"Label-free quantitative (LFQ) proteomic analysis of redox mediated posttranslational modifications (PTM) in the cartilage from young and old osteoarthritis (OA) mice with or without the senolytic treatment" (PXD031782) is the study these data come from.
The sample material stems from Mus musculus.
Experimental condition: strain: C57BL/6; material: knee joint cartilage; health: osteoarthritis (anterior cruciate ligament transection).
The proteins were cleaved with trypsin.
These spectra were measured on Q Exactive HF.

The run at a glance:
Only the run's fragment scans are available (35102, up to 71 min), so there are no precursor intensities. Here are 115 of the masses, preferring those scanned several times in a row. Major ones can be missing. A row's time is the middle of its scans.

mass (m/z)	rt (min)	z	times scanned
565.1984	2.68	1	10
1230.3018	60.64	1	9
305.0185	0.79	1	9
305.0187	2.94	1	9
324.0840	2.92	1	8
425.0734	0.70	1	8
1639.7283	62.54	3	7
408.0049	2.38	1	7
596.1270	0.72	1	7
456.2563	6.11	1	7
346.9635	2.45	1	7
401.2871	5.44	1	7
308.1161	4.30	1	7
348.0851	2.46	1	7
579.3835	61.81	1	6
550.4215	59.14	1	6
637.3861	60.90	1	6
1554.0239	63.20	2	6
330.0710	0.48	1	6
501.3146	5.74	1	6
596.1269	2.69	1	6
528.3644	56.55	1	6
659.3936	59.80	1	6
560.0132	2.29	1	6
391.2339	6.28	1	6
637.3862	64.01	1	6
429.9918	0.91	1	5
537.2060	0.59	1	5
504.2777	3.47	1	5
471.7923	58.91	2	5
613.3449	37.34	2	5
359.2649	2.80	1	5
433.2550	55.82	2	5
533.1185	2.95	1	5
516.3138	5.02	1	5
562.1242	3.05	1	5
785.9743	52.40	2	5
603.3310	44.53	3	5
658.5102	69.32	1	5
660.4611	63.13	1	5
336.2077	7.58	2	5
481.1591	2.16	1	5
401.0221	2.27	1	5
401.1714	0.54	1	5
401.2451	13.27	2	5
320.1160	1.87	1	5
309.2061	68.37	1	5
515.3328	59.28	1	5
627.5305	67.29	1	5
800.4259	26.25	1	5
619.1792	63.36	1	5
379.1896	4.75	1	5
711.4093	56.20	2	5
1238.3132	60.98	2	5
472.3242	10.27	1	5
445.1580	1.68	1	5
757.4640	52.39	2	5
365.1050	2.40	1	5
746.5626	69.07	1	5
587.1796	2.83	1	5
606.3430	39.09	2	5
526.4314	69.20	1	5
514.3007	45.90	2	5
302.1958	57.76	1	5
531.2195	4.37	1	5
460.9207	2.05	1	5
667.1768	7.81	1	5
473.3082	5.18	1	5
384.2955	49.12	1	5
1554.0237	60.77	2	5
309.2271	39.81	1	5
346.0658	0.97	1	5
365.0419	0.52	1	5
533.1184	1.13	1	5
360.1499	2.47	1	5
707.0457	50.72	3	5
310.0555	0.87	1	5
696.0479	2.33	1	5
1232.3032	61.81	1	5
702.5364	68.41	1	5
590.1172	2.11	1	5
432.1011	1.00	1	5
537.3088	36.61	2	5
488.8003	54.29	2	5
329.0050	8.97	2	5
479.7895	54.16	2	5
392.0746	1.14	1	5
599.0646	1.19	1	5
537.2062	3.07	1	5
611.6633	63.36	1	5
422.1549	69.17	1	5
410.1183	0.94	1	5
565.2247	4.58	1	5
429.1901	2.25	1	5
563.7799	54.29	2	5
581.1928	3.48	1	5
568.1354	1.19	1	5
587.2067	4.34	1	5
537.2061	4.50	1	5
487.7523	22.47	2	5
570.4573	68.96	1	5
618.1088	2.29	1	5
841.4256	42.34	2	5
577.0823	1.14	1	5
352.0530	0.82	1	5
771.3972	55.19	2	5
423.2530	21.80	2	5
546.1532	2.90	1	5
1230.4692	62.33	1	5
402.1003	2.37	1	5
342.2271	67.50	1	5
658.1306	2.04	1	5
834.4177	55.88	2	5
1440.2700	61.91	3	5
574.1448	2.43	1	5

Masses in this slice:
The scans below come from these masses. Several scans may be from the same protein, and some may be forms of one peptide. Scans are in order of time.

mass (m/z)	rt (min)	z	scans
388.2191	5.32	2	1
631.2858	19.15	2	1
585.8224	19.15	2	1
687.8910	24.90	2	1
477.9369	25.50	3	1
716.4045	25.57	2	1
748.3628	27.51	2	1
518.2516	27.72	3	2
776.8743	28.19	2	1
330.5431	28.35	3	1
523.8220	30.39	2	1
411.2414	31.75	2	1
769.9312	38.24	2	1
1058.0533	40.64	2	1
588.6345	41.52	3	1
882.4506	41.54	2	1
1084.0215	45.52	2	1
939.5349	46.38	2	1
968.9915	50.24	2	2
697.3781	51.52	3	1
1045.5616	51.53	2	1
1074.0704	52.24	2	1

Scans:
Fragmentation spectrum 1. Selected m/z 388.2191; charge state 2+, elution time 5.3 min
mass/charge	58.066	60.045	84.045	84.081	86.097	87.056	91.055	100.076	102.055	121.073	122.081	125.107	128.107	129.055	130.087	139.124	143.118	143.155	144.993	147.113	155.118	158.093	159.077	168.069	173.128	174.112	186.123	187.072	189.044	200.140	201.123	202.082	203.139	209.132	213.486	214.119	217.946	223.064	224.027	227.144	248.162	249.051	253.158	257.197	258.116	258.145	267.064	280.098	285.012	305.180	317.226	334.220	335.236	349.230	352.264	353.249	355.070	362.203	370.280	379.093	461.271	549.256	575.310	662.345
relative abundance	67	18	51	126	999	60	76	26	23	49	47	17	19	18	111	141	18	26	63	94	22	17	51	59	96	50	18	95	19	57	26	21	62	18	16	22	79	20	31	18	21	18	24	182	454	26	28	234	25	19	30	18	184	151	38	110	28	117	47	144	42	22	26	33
Peptide: LSNVGGTK
How sure: 0.99
From: Titin (Ttn, A2ASS6)
Ions assigned: imm. S 60.045 | imm. K-NH3 84.081 | imm. L/I 86.097 | imm. N 87.056 | y1-NH3 130.087 | y1 147.113 | a2 173.128 | b2 201.123 | internal-VGG 214.119 | y2 248.162 | y3 305.180 | y4 362.203 | y5 461.271 | y6 575.310 | y7 662.345

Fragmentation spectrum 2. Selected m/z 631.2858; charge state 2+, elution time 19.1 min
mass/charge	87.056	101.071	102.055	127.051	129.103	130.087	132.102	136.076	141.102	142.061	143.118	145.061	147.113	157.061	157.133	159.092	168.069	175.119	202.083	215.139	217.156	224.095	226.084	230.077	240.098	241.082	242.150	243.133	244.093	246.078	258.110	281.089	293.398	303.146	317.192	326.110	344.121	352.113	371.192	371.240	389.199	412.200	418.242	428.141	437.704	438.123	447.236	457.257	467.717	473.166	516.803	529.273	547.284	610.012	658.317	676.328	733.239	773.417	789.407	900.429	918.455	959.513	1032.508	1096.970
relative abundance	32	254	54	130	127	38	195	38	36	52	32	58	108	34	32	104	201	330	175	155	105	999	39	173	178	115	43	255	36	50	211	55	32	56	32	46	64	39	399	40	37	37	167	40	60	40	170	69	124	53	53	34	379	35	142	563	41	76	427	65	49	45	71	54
Peptide: [Carbamidomethyl]-DGNELEETAAR
How sure: 0.65
Other candidates: another sequence or form - 0.35
From: Titin (Ttn, A2ASS6), if the peptide is right
Ions assigned: imm. N 87.056 | imm. E 102.055 | a1 145.061 | y1 175.119 | a2 202.083 | b2 230.077 | y3 317.192 | b3-H2O 326.110 | b3 344.121 | y4 418.242 | b4 473.166 | y5-H2O 529.273 | y5 547.284 | y6-H2O 658.317 | y6 676.328 | y7 789.407 | y8 918.455 | y9 1032.508

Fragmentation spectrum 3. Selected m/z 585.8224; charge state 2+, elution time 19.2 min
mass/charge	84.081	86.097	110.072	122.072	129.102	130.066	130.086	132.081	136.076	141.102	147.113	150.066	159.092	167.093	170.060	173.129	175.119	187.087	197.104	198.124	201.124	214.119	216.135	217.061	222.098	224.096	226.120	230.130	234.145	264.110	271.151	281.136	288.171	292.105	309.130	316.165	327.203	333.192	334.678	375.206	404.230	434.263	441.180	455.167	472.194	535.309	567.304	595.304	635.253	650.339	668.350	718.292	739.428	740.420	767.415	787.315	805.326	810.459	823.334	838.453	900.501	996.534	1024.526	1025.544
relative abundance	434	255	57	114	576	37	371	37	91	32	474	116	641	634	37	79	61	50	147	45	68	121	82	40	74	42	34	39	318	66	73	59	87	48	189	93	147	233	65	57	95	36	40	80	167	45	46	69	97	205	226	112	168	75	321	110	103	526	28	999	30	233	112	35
Peptide: [Carbamidomethyl]-GRPQATVAWK
How sure: 0.50
Other candidates: another sequence or form - 0.50
From: Titin (Ttn, A2ASS6), if the peptide is right
Ions assigned: imm. K-NH3 84.081 | y1-H2O 129.102 | y1-NH3 130.086 | y1 147.113 | imm. W 159.092 | b2 271.151 | y2-NH3 316.165 | y2 333.192 | b6++ 334.678 | b7-H2O++ 375.206 | y3 404.230 | b5 567.304 | b6-H2O 650.339 | b6 668.350 | b7 767.415 | a8 810.459 | b8 838.453 | y8 900.501 | a9 996.534 | b9 1024.526

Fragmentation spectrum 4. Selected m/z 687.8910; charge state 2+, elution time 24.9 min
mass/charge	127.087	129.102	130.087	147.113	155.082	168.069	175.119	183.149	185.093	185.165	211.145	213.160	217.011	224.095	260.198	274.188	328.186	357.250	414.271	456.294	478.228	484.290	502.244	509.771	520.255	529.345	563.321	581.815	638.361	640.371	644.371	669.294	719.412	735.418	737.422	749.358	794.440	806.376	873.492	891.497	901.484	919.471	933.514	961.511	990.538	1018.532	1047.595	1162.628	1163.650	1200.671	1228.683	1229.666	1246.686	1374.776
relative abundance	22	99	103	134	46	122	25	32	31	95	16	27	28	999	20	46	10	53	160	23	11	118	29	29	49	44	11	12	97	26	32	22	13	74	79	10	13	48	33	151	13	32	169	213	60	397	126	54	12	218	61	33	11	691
Peptide: VLDRPGPPEGPLK
How sure: 0.99
From: Titin (Ttn, A2ASS6)
Ions assigned: internal-PG-CO 127.087 | y1-H2O 129.102 | y1-NH3 130.087 | y1 147.113 | internal-PG 155.082 | internal-PL-CO 183.149 | a2 185.165 | internal-PL 211.145 | b2 213.160 | y2 260.198 | b3 328.186 | y3 357.250 | y4 414.271 | a4 456.294 | internal-PGPPE 478.228 | b4 484.290 | b10++ 509.771 | y11++ 581.815 | b6 638.361 | y6 640.371 | y7-H2O 719.412 | b7 735.418 | y7 737.422 | y8 794.440 | y9-H2O 873.492 | y9 891.497 | a9 933.514 | b9 961.511 | a10 990.538 | b10 1018.532 | y10 1047.595 | y11 1162.628 | a12 1200.671 | b12 1228.683 | prec 1374.776

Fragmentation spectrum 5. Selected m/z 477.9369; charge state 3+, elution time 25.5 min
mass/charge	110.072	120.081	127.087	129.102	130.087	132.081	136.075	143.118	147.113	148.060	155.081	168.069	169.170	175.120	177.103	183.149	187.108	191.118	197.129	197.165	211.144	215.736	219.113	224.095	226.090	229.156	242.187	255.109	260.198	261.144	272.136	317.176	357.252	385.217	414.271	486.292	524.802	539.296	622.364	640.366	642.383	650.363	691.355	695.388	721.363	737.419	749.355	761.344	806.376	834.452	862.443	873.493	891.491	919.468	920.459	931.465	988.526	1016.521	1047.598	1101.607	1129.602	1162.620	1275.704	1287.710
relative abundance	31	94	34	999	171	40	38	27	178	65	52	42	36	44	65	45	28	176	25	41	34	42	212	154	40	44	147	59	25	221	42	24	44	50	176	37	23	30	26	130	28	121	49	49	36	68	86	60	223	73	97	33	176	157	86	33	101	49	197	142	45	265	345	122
Compared with scan 4, the neutral mass is about 57.02 Da heavier. Shared peaks include scan 4's y2, y3, y4, y6, y7, y9, y10 and y11. Shifted by that mass: that scan's b6 to 695.388.
Peptide: [Carbamidomethyl]-VLDRPGPPEGPLK
How sure: 0.85
Other candidates: another sequence or form - 0.15
From: Titin (Ttn, A2ASS6)
Ions assigned: internal-PG-CO 127.087 | a1 129.102 | y1-NH3 130.087 | y1 147.113 | internal-PG 155.081 | internal-PL-CO 183.149 | internal-PL 211.144 | a2 242.187 | y2 260.198 | internal-DR 272.136 | y3 357.252 | internal-LDR 385.217 | y4 414.271 | y6 640.366 | b6 695.388 | y7 737.419 | y9-H2O 873.493 | y9 891.491 | y10 1047.598 | y11 1162.620 | y12 1275.704

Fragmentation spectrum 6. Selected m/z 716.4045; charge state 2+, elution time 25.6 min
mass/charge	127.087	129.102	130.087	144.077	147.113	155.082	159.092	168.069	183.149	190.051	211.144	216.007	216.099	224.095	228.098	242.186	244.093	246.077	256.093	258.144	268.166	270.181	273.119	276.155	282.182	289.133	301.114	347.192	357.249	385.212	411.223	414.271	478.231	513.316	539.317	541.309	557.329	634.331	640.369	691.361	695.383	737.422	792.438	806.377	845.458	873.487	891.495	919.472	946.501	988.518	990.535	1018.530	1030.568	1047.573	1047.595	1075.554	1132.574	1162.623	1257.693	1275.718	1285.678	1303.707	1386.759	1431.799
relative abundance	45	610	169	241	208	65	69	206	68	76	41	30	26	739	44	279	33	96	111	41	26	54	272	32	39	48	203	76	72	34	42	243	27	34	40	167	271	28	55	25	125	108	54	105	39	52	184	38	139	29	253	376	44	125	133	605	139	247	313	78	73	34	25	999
The same neutral mass as scan 5, in a different charge state and at about the same time. Shared peaks include scan 5's y3, y4, y6, y7, y9, y10, y11 and y12.
Peptide: [Carbamidomethyl]-VLDRPGPPEGPLK
How sure: 0.85
Other candidates: another sequence or form - 0.15
From: Titin (Ttn, A2ASS6)
Ions assigned: internal-PG-CO 127.087 | a1 129.102 | y1-NH3 130.087 | y1 147.113 | internal-PG 155.082 | internal-PL-CO 183.149 | internal-PL 211.144 | a2 242.186 | internal-GPL 268.166 | b2 270.181 | y3 357.249 | b3 385.212 | y4 414.271 | internal-PGPPE 478.231 | a4 513.316 | b4 541.309 | y6 640.369 | b6 695.383 | y7 737.422 | b7 792.438 | y9-H2O 873.487 | y9 891.495 | a9 990.535 | b9 1018.530 | y10-NH3 1030.568 | y10 1047.595 | b10 1075.554 | y11 1162.623 | y12-H2O 1257.693 | y12 1275.718 | b12 1285.678 | prec 1431.799

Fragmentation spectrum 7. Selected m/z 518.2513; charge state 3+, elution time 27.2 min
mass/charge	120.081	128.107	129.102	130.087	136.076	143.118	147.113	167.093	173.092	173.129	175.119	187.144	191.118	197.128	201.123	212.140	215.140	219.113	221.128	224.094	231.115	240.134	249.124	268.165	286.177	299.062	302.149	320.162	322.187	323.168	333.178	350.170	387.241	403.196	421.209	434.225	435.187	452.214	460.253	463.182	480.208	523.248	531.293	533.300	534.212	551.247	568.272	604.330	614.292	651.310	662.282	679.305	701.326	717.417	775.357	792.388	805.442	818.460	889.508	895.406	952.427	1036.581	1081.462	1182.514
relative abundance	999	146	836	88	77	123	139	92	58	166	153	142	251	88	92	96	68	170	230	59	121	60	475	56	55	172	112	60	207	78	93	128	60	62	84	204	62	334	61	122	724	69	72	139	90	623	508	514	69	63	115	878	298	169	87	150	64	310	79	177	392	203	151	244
Peptide: VTGLTEGH[Carbamidomethyl]SYEFR
How sure: 0.90
From: Titin (Ttn, A2ASS6)
Ions assigned: imm. F 120.081 | imm. Y 136.076 | a2 173.129 | y1 175.119 | b2 201.123 | b3-H2O 240.134 | y2 322.187 | y4 614.292 | y5 701.326 | y6 895.406 | y7 952.427 | y8 1081.462 | y9 1182.514

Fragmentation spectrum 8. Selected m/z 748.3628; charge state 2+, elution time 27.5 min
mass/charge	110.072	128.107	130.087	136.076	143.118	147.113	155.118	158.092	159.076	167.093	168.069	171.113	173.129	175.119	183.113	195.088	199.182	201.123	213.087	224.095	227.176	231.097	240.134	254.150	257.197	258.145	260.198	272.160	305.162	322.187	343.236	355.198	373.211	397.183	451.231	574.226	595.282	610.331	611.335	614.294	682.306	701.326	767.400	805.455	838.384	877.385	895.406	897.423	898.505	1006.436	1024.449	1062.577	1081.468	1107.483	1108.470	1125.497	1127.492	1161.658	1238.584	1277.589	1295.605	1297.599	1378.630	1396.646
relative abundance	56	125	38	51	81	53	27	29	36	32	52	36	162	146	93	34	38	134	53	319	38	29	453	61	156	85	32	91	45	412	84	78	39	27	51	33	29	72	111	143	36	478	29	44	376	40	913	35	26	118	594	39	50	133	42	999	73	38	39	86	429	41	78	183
Compared with scan 7, this peptide measures about 57.02 Da lighter. Shared peaks include that scan's b2, y1, y2, y4 and y5. Moved by the same mass: that scan's y6 to 838.384, y7 to 895.406, y8 to 1024.449, y9 to 1125.497.
Peptide: VTGLTEGHSYEFR
How sure: 0.99
From: Titin (Ttn, A2ASS6)
Ions assigned: imm. H 110.072 | imm. Y 136.076 | internal-GL-CO 143.118 | y1-NH3 158.092 | internal-TG 159.076 | internal-GH-CO 167.093 | internal-GL 171.113 | a2 173.129 | y1 175.119 | b2-H2O 183.113 | internal-GH 195.088 | b2 201.123 | internal-TE-H2O 213.087 | internal-TE 231.097 | b3-H2O 240.134 | internal-TGL-H2O 254.150 | b3 258.145 | internal-TGL 272.160 | y2-NH3 305.162 | y2 322.187 | internal-TGLT 373.211 | y3 451.231 | y4 614.294 | y5 701.326 | y6 838.384 | y7 895.406 | y8-H2O 1006.436 | y8 1024.449 | y9-H2O 1107.483 | y9-NH3 1108.470 | y9 1125.497 | y10 1238.584 | y11-H2O 1277.589 | y11 1295.605 | y12-H2O 1378.630 | y12 1396.646

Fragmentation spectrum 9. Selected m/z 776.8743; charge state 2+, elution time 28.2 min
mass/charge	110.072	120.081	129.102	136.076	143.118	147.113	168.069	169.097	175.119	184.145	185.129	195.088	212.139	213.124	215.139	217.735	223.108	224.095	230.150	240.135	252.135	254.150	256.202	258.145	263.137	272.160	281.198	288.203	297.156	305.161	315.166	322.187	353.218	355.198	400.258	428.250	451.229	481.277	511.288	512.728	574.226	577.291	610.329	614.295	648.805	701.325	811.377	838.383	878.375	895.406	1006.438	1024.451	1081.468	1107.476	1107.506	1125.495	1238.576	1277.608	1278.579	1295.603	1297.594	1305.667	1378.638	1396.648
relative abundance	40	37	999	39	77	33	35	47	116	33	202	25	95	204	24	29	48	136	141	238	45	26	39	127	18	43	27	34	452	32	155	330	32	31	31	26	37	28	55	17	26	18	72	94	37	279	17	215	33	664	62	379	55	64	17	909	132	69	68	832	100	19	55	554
Same neutral mass as scan 7, at another charge. A modification may sit on another residue here, which would move the fragments between the two sites. Shared peaks include scan 7's y1, y2, y4 and y5.
Peptide: [Carbamidomethyl]-VTGLTEGHSYEFR
How sure: 0.85
Other candidates: another sequence or form - 0.15
From: Titin (Ttn, A2ASS6)
Ions assigned: imm. H 110.072 | imm. F 120.081 | a1 129.102 | imm. Y 136.076 | y1 175.119 | internal-GH 195.088 | internal-LT 215.139 | a2 230.150 | b2-H2O 240.135 | internal-TGL-H2O 254.150 | b2 258.145 | internal-TGL 272.160 | b3-H2O 297.156 | y2-NH3 305.161 | b3 315.166 | y2 322.187 | a4 400.258 | b4 428.250 | y3 451.229 | b5-H2O 511.288 | y8++ 512.728 | y4 614.295 | y5 701.325 | y6 838.383 | y7-NH3 878.375 | y7 895.406 | y8-H2O 1006.438 | y8 1024.451 | y9-H2O 1107.476 | y9 1125.495 | y10 1238.576 | y11-NH3 1278.579 | y11 1295.603 | b12 1378.638 | y12 1396.648

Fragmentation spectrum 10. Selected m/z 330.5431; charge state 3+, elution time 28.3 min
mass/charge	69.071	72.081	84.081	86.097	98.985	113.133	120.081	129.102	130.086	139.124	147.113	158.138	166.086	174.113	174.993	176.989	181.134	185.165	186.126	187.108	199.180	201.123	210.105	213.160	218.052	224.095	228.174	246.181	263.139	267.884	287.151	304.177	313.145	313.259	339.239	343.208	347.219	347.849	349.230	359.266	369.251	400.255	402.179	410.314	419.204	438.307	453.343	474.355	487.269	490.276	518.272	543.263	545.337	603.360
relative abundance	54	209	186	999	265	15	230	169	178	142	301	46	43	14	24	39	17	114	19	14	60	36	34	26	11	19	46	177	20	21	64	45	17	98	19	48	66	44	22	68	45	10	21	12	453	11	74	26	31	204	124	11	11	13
Peptide: FRDVIIVK
How sure: 0.99
From: Titin (Ttn, A2ASS6)
Ions assigned: imm. V 72.081 | imm. K-NH3 84.081 | imm. L/I 86.097 | imm. F 120.081 | y1-H2O 129.102 | y1-NH3 130.086 | y1 147.113 | internal-VI-CO 185.165 | b3++ 210.105 | internal-VI 213.160 | y2 246.181 | b2-NH3 287.151 | b2 304.177 | y3 359.266 | b3-NH3 402.179 | b3 419.204 | a4 490.276 | b4 518.272

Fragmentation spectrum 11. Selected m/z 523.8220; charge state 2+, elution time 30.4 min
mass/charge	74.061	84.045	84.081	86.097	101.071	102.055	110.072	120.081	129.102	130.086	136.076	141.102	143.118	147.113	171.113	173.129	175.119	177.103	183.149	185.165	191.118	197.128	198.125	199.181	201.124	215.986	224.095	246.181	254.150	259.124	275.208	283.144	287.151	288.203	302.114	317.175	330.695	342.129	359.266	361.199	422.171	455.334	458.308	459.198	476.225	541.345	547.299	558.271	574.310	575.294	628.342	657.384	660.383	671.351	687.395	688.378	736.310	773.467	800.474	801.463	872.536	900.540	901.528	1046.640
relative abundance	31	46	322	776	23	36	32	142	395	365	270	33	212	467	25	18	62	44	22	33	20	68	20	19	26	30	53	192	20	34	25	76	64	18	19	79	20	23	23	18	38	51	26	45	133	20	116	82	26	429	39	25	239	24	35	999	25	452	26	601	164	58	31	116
Compared with scan 10, the neutral mass is about 57.02 Da heavier. The peaks in common include scan 10's y1, y2 and y3. Shifted by that mass: that scan's b2 to 361.199, b3 to 476.225, b4 to 575.294.
Peptide: [Carbamidomethyl]-FRDVIIVK
How sure: 0.70
Other candidates: another sequence or form - 0.30
From: Titin (Ttn, A2ASS6), if the peptide is right
Ions assigned: imm. K-NH3 84.081 | imm. L/I 86.097 | imm. F 120.081 | y1-H2O 129.102 | y1-NH3 130.086 | y1 147.113 | a1 177.103 | y2 246.181 | y3 359.266 | b2 361.199 | b3-NH3 459.198 | b3 476.225 | a4 547.299 | b4-NH3 558.271 | b4 575.294 | a5 660.383 | b5-NH3 671.351 | b5 688.378 | a6 773.467 | b6 801.463 | a7 872.536 | b7 900.540 | prec 1046.640

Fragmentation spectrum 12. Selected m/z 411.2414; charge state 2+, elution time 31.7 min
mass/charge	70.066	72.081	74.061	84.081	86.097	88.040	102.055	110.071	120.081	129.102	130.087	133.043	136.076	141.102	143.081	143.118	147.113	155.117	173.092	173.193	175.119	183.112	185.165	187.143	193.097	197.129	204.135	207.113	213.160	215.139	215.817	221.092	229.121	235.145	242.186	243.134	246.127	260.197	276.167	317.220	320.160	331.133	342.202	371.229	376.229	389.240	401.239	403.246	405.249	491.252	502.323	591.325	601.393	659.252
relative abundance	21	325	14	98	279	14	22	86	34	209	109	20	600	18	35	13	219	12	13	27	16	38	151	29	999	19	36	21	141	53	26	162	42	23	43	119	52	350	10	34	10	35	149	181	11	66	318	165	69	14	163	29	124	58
Peptide: GYVIELK
How sure: 0.99
From: Titin (Ttn, A2ASS6)
Ions assigned: imm. V 72.081 | imm. K-NH3 84.081 | imm. L/I 86.097 | imm. E 102.055 | y1-H2O 129.102 | y1-NH3 130.087 | imm. Y 136.076 | y1 147.113 | internal-VI-CO 185.165 | a2 193.097 | internal-VI 213.160 | internal-IE-CO 215.139 | b2 221.092 | y2-H2O 242.186 | internal-IE 243.134 | y2 260.197 | b3 320.160 | internal-VIE 342.202 | y3-H2O 371.229 | y3 389.240 | y4 502.323 | y5 601.393

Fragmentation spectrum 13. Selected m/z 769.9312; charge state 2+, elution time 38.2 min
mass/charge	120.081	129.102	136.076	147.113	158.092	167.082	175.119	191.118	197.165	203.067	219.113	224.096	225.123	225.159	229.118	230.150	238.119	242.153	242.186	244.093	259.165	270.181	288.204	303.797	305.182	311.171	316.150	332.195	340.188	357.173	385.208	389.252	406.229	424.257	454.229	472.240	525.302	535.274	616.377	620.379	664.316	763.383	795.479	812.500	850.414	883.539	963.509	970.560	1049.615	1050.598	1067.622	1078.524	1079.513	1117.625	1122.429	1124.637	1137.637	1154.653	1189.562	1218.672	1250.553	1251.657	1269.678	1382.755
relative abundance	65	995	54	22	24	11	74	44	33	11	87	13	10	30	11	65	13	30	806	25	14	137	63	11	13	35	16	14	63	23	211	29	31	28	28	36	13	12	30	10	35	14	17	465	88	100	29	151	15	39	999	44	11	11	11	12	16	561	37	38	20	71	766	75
Peptide: [Carbamidomethyl]-VLDSPSAPVNLTIR
How sure: 0.85
Other candidates: another sequence or form - 0.15
From: Titin (Ttn, A2ASS6)
Ions assigned: a1 129.102 | y1-NH3 158.092 | y1 175.119 | internal-DS 203.067 | internal-LD 229.118 | a2 242.186 | b2 270.181 | y2 288.204 | internal-PVN 311.171 | internal-LDS 316.150 | b3 385.208 | y3 389.252 | internal-PVNL 424.257 | b4-H2O 454.229 | b4 472.240 | internal-PVNLT 525.302 | y5 616.377 | y7-NH3 795.479 | y7 812.500 | y8 883.539 | y9 970.560 | y10-H2O 1049.615 | y10-NH3 1050.598 | y10 1067.622 | y11-NH3 1137.637 | y11 1154.653 | b12 1251.657 | y12 1269.678 | y13 1382.755

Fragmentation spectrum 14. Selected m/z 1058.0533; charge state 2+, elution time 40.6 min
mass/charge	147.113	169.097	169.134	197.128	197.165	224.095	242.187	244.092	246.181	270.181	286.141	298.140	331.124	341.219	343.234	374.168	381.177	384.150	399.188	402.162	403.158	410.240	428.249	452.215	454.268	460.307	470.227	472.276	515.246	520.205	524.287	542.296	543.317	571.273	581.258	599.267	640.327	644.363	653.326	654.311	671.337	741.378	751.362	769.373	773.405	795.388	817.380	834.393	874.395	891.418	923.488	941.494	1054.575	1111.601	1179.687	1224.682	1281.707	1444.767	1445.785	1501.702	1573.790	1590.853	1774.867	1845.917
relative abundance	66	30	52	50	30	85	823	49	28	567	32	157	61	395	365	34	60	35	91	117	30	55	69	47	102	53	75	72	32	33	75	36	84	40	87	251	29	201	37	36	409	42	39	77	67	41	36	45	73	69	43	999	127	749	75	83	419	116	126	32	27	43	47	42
Peptide: [Carbamidomethyl]-VLASNEYGIGLPAETAEPVK
How sure: 0.70
Other candidates: another sequence or form - 0.30
From: Titin (Ttn, A2ASS6), if the peptide is right
Ions assigned: y1 147.113 | internal-PA 169.097 | internal-PV-CO 169.134 | internal-PV 197.128 | a2 242.187 | internal-NE 244.092 | y2 246.181 | b2 270.181 | internal-PAE 298.140 | internal-SNE 331.124 | b3 341.219 | y3 343.234 | internal-PAET 399.188 | internal-ASNE 402.162 | b4-H2O 410.240 | b4 428.249 | y4-H2O 454.268 | internal-PAETA 470.227 | y4 472.276 | b5-H2O 524.287 | b5 542.296 | y5 543.317 | internal-PAETAE 599.267 | y6 644.363 | b6-H2O 653.326 | b6-NH3 654.311 | b6 671.337 | y7 773.405 | b7-NH3 817.380 | b7 834.393 | b8-NH3 874.395 | b8 891.418 | y9-H2O 923.488 | y9 941.494 | y10 1054.575 | y11 1111.601 | y12 1224.682 | y13 1281.707 | y14 1444.767 | y18 1845.917

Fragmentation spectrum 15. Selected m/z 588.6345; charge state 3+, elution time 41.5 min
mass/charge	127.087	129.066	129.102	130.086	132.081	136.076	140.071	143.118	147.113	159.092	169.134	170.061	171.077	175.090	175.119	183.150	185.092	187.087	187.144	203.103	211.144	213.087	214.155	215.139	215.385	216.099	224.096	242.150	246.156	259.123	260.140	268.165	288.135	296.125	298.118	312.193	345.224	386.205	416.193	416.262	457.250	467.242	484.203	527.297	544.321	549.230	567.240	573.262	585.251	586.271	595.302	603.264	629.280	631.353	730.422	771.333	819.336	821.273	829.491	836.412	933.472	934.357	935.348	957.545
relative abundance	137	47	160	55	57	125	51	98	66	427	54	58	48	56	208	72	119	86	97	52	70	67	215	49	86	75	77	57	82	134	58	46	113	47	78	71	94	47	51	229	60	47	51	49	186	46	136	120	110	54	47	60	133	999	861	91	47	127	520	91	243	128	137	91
Peptide: ETTSTTWQVVSQAVAR
How sure: 0.99
From: Titin (Ttn, A2ASS6)
Ions assigned: imm. W 159.092 | y1 175.119 | a2 203.103 | b2-H2O 213.087 | internal-SQ 216.099 | internal-AVA 242.150 | y2 246.156 | internal-TW-CO 260.140 | internal-TW 288.135 | y3 345.224 | internal-VSQA 386.205 | internal-TWQ 416.193 | y4 416.262 | y5-NH3 527.297 | y5 544.321 | b6-H2O 603.264 | y6 631.353 | y7 730.422 | y8 829.491 | y9 957.545

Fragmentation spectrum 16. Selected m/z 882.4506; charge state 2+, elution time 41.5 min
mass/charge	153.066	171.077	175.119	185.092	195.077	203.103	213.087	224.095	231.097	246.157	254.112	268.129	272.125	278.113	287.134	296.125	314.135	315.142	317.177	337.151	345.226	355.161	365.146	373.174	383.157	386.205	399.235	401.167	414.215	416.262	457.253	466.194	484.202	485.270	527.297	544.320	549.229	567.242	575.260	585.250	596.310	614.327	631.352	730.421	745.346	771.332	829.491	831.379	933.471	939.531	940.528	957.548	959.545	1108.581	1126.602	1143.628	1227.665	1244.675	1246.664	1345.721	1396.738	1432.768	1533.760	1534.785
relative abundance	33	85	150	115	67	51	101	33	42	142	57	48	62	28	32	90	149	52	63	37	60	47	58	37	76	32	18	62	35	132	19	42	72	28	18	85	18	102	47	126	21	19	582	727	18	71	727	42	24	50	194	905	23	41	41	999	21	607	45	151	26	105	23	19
Same neutral mass as scan 15, in a different charge state and at about the same time. The peaks in common include scan 15's y2, y3, y4, y5, y6, y7, y8 and y9.
Peptide: ETTSTTWQVVSQAVAR
How sure: 0.99
From: Titin (Ttn, A2ASS6)
Ions assigned: y1 175.119 | a2 203.103 | b2-H2O 213.087 | b2 231.097 | y2 246.157 | internal-SQA 287.134 | b3-H2O 314.135 | y3 345.226 | internal-VSQA 386.205 | y4-NH3 399.235 | b4-H2O 401.167 | internal-WQV 414.215 | y4 416.262 | y5-NH3 527.297 | y5 544.320 | y6-NH3 614.327 | y6 631.352 | y7 730.421 | y8 829.491 | y9-H2O 939.531 | y9-NH3 940.528 | y9 957.548 | y10-NH3 1126.602 | y10 1143.628 | y11 1244.675 | y12 1345.721 | y13 1432.768

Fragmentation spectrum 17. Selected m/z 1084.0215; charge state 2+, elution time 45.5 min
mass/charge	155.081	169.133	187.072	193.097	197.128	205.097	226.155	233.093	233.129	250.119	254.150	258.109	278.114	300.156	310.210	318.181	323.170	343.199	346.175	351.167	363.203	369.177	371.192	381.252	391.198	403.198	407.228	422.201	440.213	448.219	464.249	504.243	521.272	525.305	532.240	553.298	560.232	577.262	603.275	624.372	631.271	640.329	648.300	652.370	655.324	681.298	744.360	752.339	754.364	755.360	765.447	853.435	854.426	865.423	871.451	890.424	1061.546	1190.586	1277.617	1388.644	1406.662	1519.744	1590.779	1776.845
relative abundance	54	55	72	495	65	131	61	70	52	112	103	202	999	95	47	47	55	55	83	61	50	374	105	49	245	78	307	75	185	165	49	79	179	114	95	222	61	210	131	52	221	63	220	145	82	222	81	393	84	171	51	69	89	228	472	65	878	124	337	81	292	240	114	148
Peptide: [Carbamidomethyl]-YGIGEALESEPVIAC[Carbamidomethyl]NPYK
How sure: 0.60
Other candidates: another sequence or form - 0.40
From: Titin (Ttn, A2ASS6), if the peptide is right
Ions assigned: internal-PV-CO 169.133 | internal-GE 187.072 | a1 193.097 | internal-PV 197.128 | a2 250.119 | internal-GEA 258.109 | b2 278.114 | internal-IGE 300.156 | internal-PVI 310.210 | a3 363.203 | internal-IGEA 371.192 | internal-PVIA 381.252 | b3 391.198 | y3 407.228 | b4 448.219 | y4-NH3 504.243 | y4 521.272 | b5 577.262 | b6 648.300 | internal-PVIAC[Carbamidomethyl]N 655.324 | y5 681.298 | y6 752.339 | y7 865.423 | b8 890.424 | y9 1061.546 | y10 1190.586 | y11 1277.617 | y12-H2O 1388.644 | y12 1406.662 | y13 1519.744 | y14 1590.779 | y16 1776.845

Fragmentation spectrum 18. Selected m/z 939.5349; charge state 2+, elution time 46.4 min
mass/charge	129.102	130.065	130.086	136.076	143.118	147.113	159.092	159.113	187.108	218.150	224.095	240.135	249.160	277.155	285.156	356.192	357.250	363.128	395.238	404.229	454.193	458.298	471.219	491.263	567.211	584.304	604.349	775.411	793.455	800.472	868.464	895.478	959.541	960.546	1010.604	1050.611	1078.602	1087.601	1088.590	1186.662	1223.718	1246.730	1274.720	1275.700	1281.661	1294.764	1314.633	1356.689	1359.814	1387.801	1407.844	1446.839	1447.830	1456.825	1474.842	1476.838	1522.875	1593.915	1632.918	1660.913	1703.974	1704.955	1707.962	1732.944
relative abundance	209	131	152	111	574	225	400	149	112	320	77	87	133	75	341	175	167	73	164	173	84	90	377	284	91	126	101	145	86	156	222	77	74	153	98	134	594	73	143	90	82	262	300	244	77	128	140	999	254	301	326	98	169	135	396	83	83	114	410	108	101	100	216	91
Peptide: [Carbamidomethyl]-INADIAGRPLPVISWAK
How sure: 0.90
From: Titin (Ttn, A2ASS6)
Ions assigned: y1-H2O 129.102 | y1-NH3 130.086 | a1 143.118 | y1 147.113 | imm. W 159.092 | y2 218.150 | b2 285.156 | b3 356.192 | y3 404.229 | b4-NH3 454.193 | b4 471.219 | y4 491.263 | b5 584.304 | y5 604.349 | y7 800.472 | b8 868.464 | y9 1010.604 | a10 1050.611 | b10 1078.602 | y11 1223.718 | a12 1246.730 | b12 1274.720 | y12 1294.764 | a13 1359.814 | b13 1387.801 | y13 1407.844 | a14 1446.839 | a14 iso1 1447.830 | b14-H2O 1456.825 | b14 1474.842 | y14 1522.875 | y15 1593.915 | a15 1632.918 | b15 1660.913 | y16 1707.962

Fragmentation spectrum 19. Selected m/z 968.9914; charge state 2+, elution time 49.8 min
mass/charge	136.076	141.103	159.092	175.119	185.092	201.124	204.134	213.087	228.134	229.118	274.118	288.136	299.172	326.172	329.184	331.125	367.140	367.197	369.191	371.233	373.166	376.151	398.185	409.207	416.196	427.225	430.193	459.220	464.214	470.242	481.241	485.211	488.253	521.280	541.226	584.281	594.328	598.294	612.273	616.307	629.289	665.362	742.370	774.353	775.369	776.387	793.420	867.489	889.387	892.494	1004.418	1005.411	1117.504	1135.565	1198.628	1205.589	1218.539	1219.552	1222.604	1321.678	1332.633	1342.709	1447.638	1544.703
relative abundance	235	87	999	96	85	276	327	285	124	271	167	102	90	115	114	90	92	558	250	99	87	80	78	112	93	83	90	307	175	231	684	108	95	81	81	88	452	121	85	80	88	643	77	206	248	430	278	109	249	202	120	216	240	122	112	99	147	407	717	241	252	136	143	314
Peptide: no reliable match

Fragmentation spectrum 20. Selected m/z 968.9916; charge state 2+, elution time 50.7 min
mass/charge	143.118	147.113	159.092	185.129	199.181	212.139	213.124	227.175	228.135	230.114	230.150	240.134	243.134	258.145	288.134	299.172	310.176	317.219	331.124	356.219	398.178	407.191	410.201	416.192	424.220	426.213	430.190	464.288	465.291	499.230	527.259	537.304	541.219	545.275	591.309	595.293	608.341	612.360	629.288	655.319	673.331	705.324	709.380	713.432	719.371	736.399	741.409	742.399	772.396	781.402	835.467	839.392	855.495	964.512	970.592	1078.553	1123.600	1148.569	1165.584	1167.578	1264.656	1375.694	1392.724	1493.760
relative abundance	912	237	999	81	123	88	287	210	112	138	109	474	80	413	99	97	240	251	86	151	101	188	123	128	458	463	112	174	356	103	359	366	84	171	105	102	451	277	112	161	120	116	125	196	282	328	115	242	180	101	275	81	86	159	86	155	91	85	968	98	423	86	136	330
Peptide: [Carbamidomethyl]-LSWTQVSNEVQALNYK
How sure: 0.70
Other candidates: another sequence or form - 0.30
From: Titin (Ttn, A2ASS6), if the peptide is right
Ions assigned: a1 143.118 | y1 147.113 | imm. W 159.092 | internal-AL 185.129 | internal-QV 228.135 | internal-TQ 230.114 | a2 230.150 | b2-H2O 240.134 | b2 258.145 | internal-WT 288.134 | internal-VQA 299.172 | y2 310.176 | internal-SNE 331.124 | y3-NH3 407.191 | internal-WTQ 416.192 | y3 424.220 | b3-H2O 426.213 | internal-VSNE 430.190 | b4-H2O 527.259 | y4 537.304 | b4 545.275 | y5-NH3 591.309 | y5 608.341 | b5-H2O 655.319 | b5 673.331 | y6-NH3 719.371 | y6 736.399 | b6 772.396 | y7 835.467 | y8 964.512 | y9 1078.553 | y10-NH3 1148.569 | y10 1165.584 | y11 1264.656 | y12-NH3 1375.694 | y12 1392.724 | y13 1493.760

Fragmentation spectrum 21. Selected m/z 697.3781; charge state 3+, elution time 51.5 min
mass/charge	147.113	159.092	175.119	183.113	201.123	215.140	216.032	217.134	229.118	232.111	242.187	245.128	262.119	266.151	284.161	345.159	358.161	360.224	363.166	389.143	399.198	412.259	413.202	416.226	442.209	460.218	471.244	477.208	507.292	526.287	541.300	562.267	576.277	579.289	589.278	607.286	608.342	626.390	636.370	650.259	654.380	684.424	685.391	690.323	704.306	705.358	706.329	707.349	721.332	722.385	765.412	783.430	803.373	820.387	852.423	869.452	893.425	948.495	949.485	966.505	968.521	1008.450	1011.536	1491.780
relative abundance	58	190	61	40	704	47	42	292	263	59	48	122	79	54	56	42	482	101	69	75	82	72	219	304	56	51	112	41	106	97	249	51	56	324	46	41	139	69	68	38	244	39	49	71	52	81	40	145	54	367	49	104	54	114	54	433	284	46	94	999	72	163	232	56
Peptide: DIEIKPSVELPFNTFNVK
How sure: 0.99
From: Titin (Ttn, A2ASS6)
Ions assigned: y1 147.113 | a2 201.123 | internal-PF-CO 217.134 | b2 229.118 | internal-IK 242.187 | internal-PF 245.128 | internal-FN 262.119 | internal-PSV-H2O 266.151 | internal-PSV 284.161 | internal-FNT-H2O 345.159 | b3 358.161 | y3 360.224 | internal-FNT 363.166 | internal-PSVE 413.202 | internal-PFNT 460.218 | b4 471.244 | internal-NTFN 477.208 | y4 507.292 | internal-PSVEL 526.287 | internal-PFNTF 607.286 | y5 608.342 | y6-NH3 705.358 | internal-PFNTFN 721.332 | y6 722.385 | b7-H2O 765.412 | b7 783.430 | y7-NH3 852.423 | y7 869.452 | y8-H2O 948.495 | y8-NH3 949.485 | y8 966.505 | b9 1011.536 | y13 1491.780

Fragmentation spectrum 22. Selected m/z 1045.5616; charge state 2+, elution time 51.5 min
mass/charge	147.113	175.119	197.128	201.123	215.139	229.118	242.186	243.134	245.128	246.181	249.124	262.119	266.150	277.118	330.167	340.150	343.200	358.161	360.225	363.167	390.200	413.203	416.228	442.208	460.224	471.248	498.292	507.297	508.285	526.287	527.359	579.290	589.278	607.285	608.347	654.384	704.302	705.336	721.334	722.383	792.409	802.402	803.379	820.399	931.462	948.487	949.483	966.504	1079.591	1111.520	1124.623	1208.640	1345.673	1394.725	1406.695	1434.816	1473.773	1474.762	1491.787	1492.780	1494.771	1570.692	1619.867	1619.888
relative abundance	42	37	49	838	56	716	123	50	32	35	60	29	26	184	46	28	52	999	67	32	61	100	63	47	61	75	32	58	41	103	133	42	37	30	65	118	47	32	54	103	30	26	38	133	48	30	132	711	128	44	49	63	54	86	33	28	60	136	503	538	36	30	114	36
The same neutral mass as scan 21, at another charge and at about the same time. Recurring here: that scan's b4, y1, y3, y4, y5, y6, y8 and y13.
Peptide: DIEIKPSVELPFNTFNVK
How sure: 0.99
From: Titin (Ttn, A2ASS6)
Ions assigned: y1 147.113 | a2 201.123 | internal-IE-CO 215.139 | b2 229.118 | internal-IK 242.186 | internal-IE 243.134 | internal-PF 245.128 | y2 246.181 | internal-TF 249.124 | internal-FN 262.119 | a3 330.167 | b3-H2O 340.150 | y3-NH3 343.200 | b3 358.161 | y3 360.225 | internal-FNT 363.167 | internal-PSVE 413.203 | b4 471.248 | y4 507.297 | internal-PSVEL 526.287 | internal-PFNTF 607.285 | y5 608.347 | internal-PFNTFN 721.334 | y6 722.383 | y8-H2O 948.487 | y8-NH3 949.483 | y8 966.504 | y9 1079.591 | b10 1124.623 | y10 1208.640 | y12 1394.725 | y13-H2O 1473.773 | y13-NH3 1474.762 | y13 1491.787 | y13 iso1 1492.780 | y14 1619.888

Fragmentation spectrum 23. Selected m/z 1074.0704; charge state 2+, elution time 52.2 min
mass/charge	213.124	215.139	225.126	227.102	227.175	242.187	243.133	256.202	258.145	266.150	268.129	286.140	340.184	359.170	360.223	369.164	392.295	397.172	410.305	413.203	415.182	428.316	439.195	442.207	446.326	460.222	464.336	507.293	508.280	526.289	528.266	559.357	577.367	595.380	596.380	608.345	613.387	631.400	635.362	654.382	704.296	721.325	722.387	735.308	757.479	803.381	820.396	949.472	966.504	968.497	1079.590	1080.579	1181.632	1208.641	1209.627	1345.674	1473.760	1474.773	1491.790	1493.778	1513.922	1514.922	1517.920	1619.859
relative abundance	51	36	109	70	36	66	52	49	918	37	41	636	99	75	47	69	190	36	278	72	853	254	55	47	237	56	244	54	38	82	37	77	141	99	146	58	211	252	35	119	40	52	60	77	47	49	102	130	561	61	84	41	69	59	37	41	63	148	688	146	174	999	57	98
Against scan 21, this peptide measures about 57.01 Da heavier. Recurring here: scan 21's y3, y4, y5, y6, y8 and y13. Shifted by that mass: that scan's b2 to 286.140, b3 to 415.182, b4 to 528.266.
Peptide: [Carbamidomethyl]-DIEIKPSVELPFNTFNVK
How sure: 0.65
Other candidates: another sequence or form - 0.35
From: Titin (Ttn, A2ASS6), if the peptide is right
Ions assigned: internal-IE-CO 215.139 | internal-IK 242.187 | internal-IE 243.133 | a2 258.145 | b2-H2O 268.129 | b2 286.140 | internal-ELP 340.184 | internal-PFN 359.170 | y3 360.223 | b3-H2O 397.172 | internal-PSVE 413.203 | b3 415.182 | internal-PFNT 460.222 | y4 507.293 | internal-PSVEL 526.289 | b4 528.266 | y5 608.345 | internal-PFNTFN 721.325 | y6 722.387 | y8-NH3 949.472 | y8 966.504 | y9 1079.590 | b10 1181.632 | y10 1208.641 | y13-H2O 1473.760 | y13-NH3 1474.773 | y13 1491.790 | y14 1619.859

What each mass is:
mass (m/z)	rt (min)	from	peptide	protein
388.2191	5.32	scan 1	LSNVGGTK	Ttn
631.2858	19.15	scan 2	[Carbamidomethyl]-DGNELEETAAR (uncertain)	Ttn, if the peptide is right
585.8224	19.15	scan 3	[Carbamidomethyl]-GRPQATVAWK (uncertain)	Ttn, if the peptide is right
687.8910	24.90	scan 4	VLDRPGPPEGPLK	Ttn
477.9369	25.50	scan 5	[Carbamidomethyl]-VLDRPGPPEGPLK	Ttn
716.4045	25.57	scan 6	[Carbamidomethyl]-VLDRPGPPEGPLK	Ttn
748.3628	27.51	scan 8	VTGLTEGHSYEFR	Ttn
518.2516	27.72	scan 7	VTGLTEGH[Carbamidomethyl]SYEFR	Ttn
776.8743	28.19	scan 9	[Carbamidomethyl]-VTGLTEGHSYEFR	Ttn
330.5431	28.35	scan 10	FRDVIIVK	Ttn
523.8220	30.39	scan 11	[Carbamidomethyl]-FRDVIIVK (uncertain)	Ttn, if the peptide is right
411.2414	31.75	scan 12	GYVIELK	Ttn
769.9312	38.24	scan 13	[Carbamidomethyl]-VLDSPSAPVNLTIR	Ttn
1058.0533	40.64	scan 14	[Carbamidomethyl]-VLASNEYGIGLPAETAEPVK (uncertain)	Ttn, if the peptide is right
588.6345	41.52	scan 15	ETTSTTWQVVSQAVAR	Ttn
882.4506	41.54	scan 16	ETTSTTWQVVSQAVAR	Ttn
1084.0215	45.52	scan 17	[Carbamidomethyl]-YGIGEALESEPVIAC[Carbamidomethyl]NPYK (uncertain)	Ttn, if the peptide is right
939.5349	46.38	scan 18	[Carbamidomethyl]-INADIAGRPLPVISWAK	Ttn
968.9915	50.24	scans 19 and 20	[Carbamidomethyl]-LSWTQVSNEVQALNYK (uncertain)	Ttn, if the peptide is right
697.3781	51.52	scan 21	DIEIKPSVELPFNTFNVK	Ttn
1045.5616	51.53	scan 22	DIEIKPSVELPFNTFNVK	Ttn
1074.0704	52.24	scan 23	[Carbamidomethyl]-DIEIKPSVELPFNTFNVK (uncertain)	Ttn, if the peptide is right

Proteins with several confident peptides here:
- Scans 1, 4, 5, 6, 7, 8, 9, 10, 12, 13, 15, 16, 18, 21 and 22: 9 peptides of Titin (Ttn, A2ASS6). These scans cover residues 26572-26579, 26587-26599, 26752-26764, 26825-26831, 26984-26997, 27179-27196, 27317-27332, 27584-27591 and 27598-27614 of its 35213 residues. Scans 2, 3, 11, 14, 17, 20 and 23 may belong here too.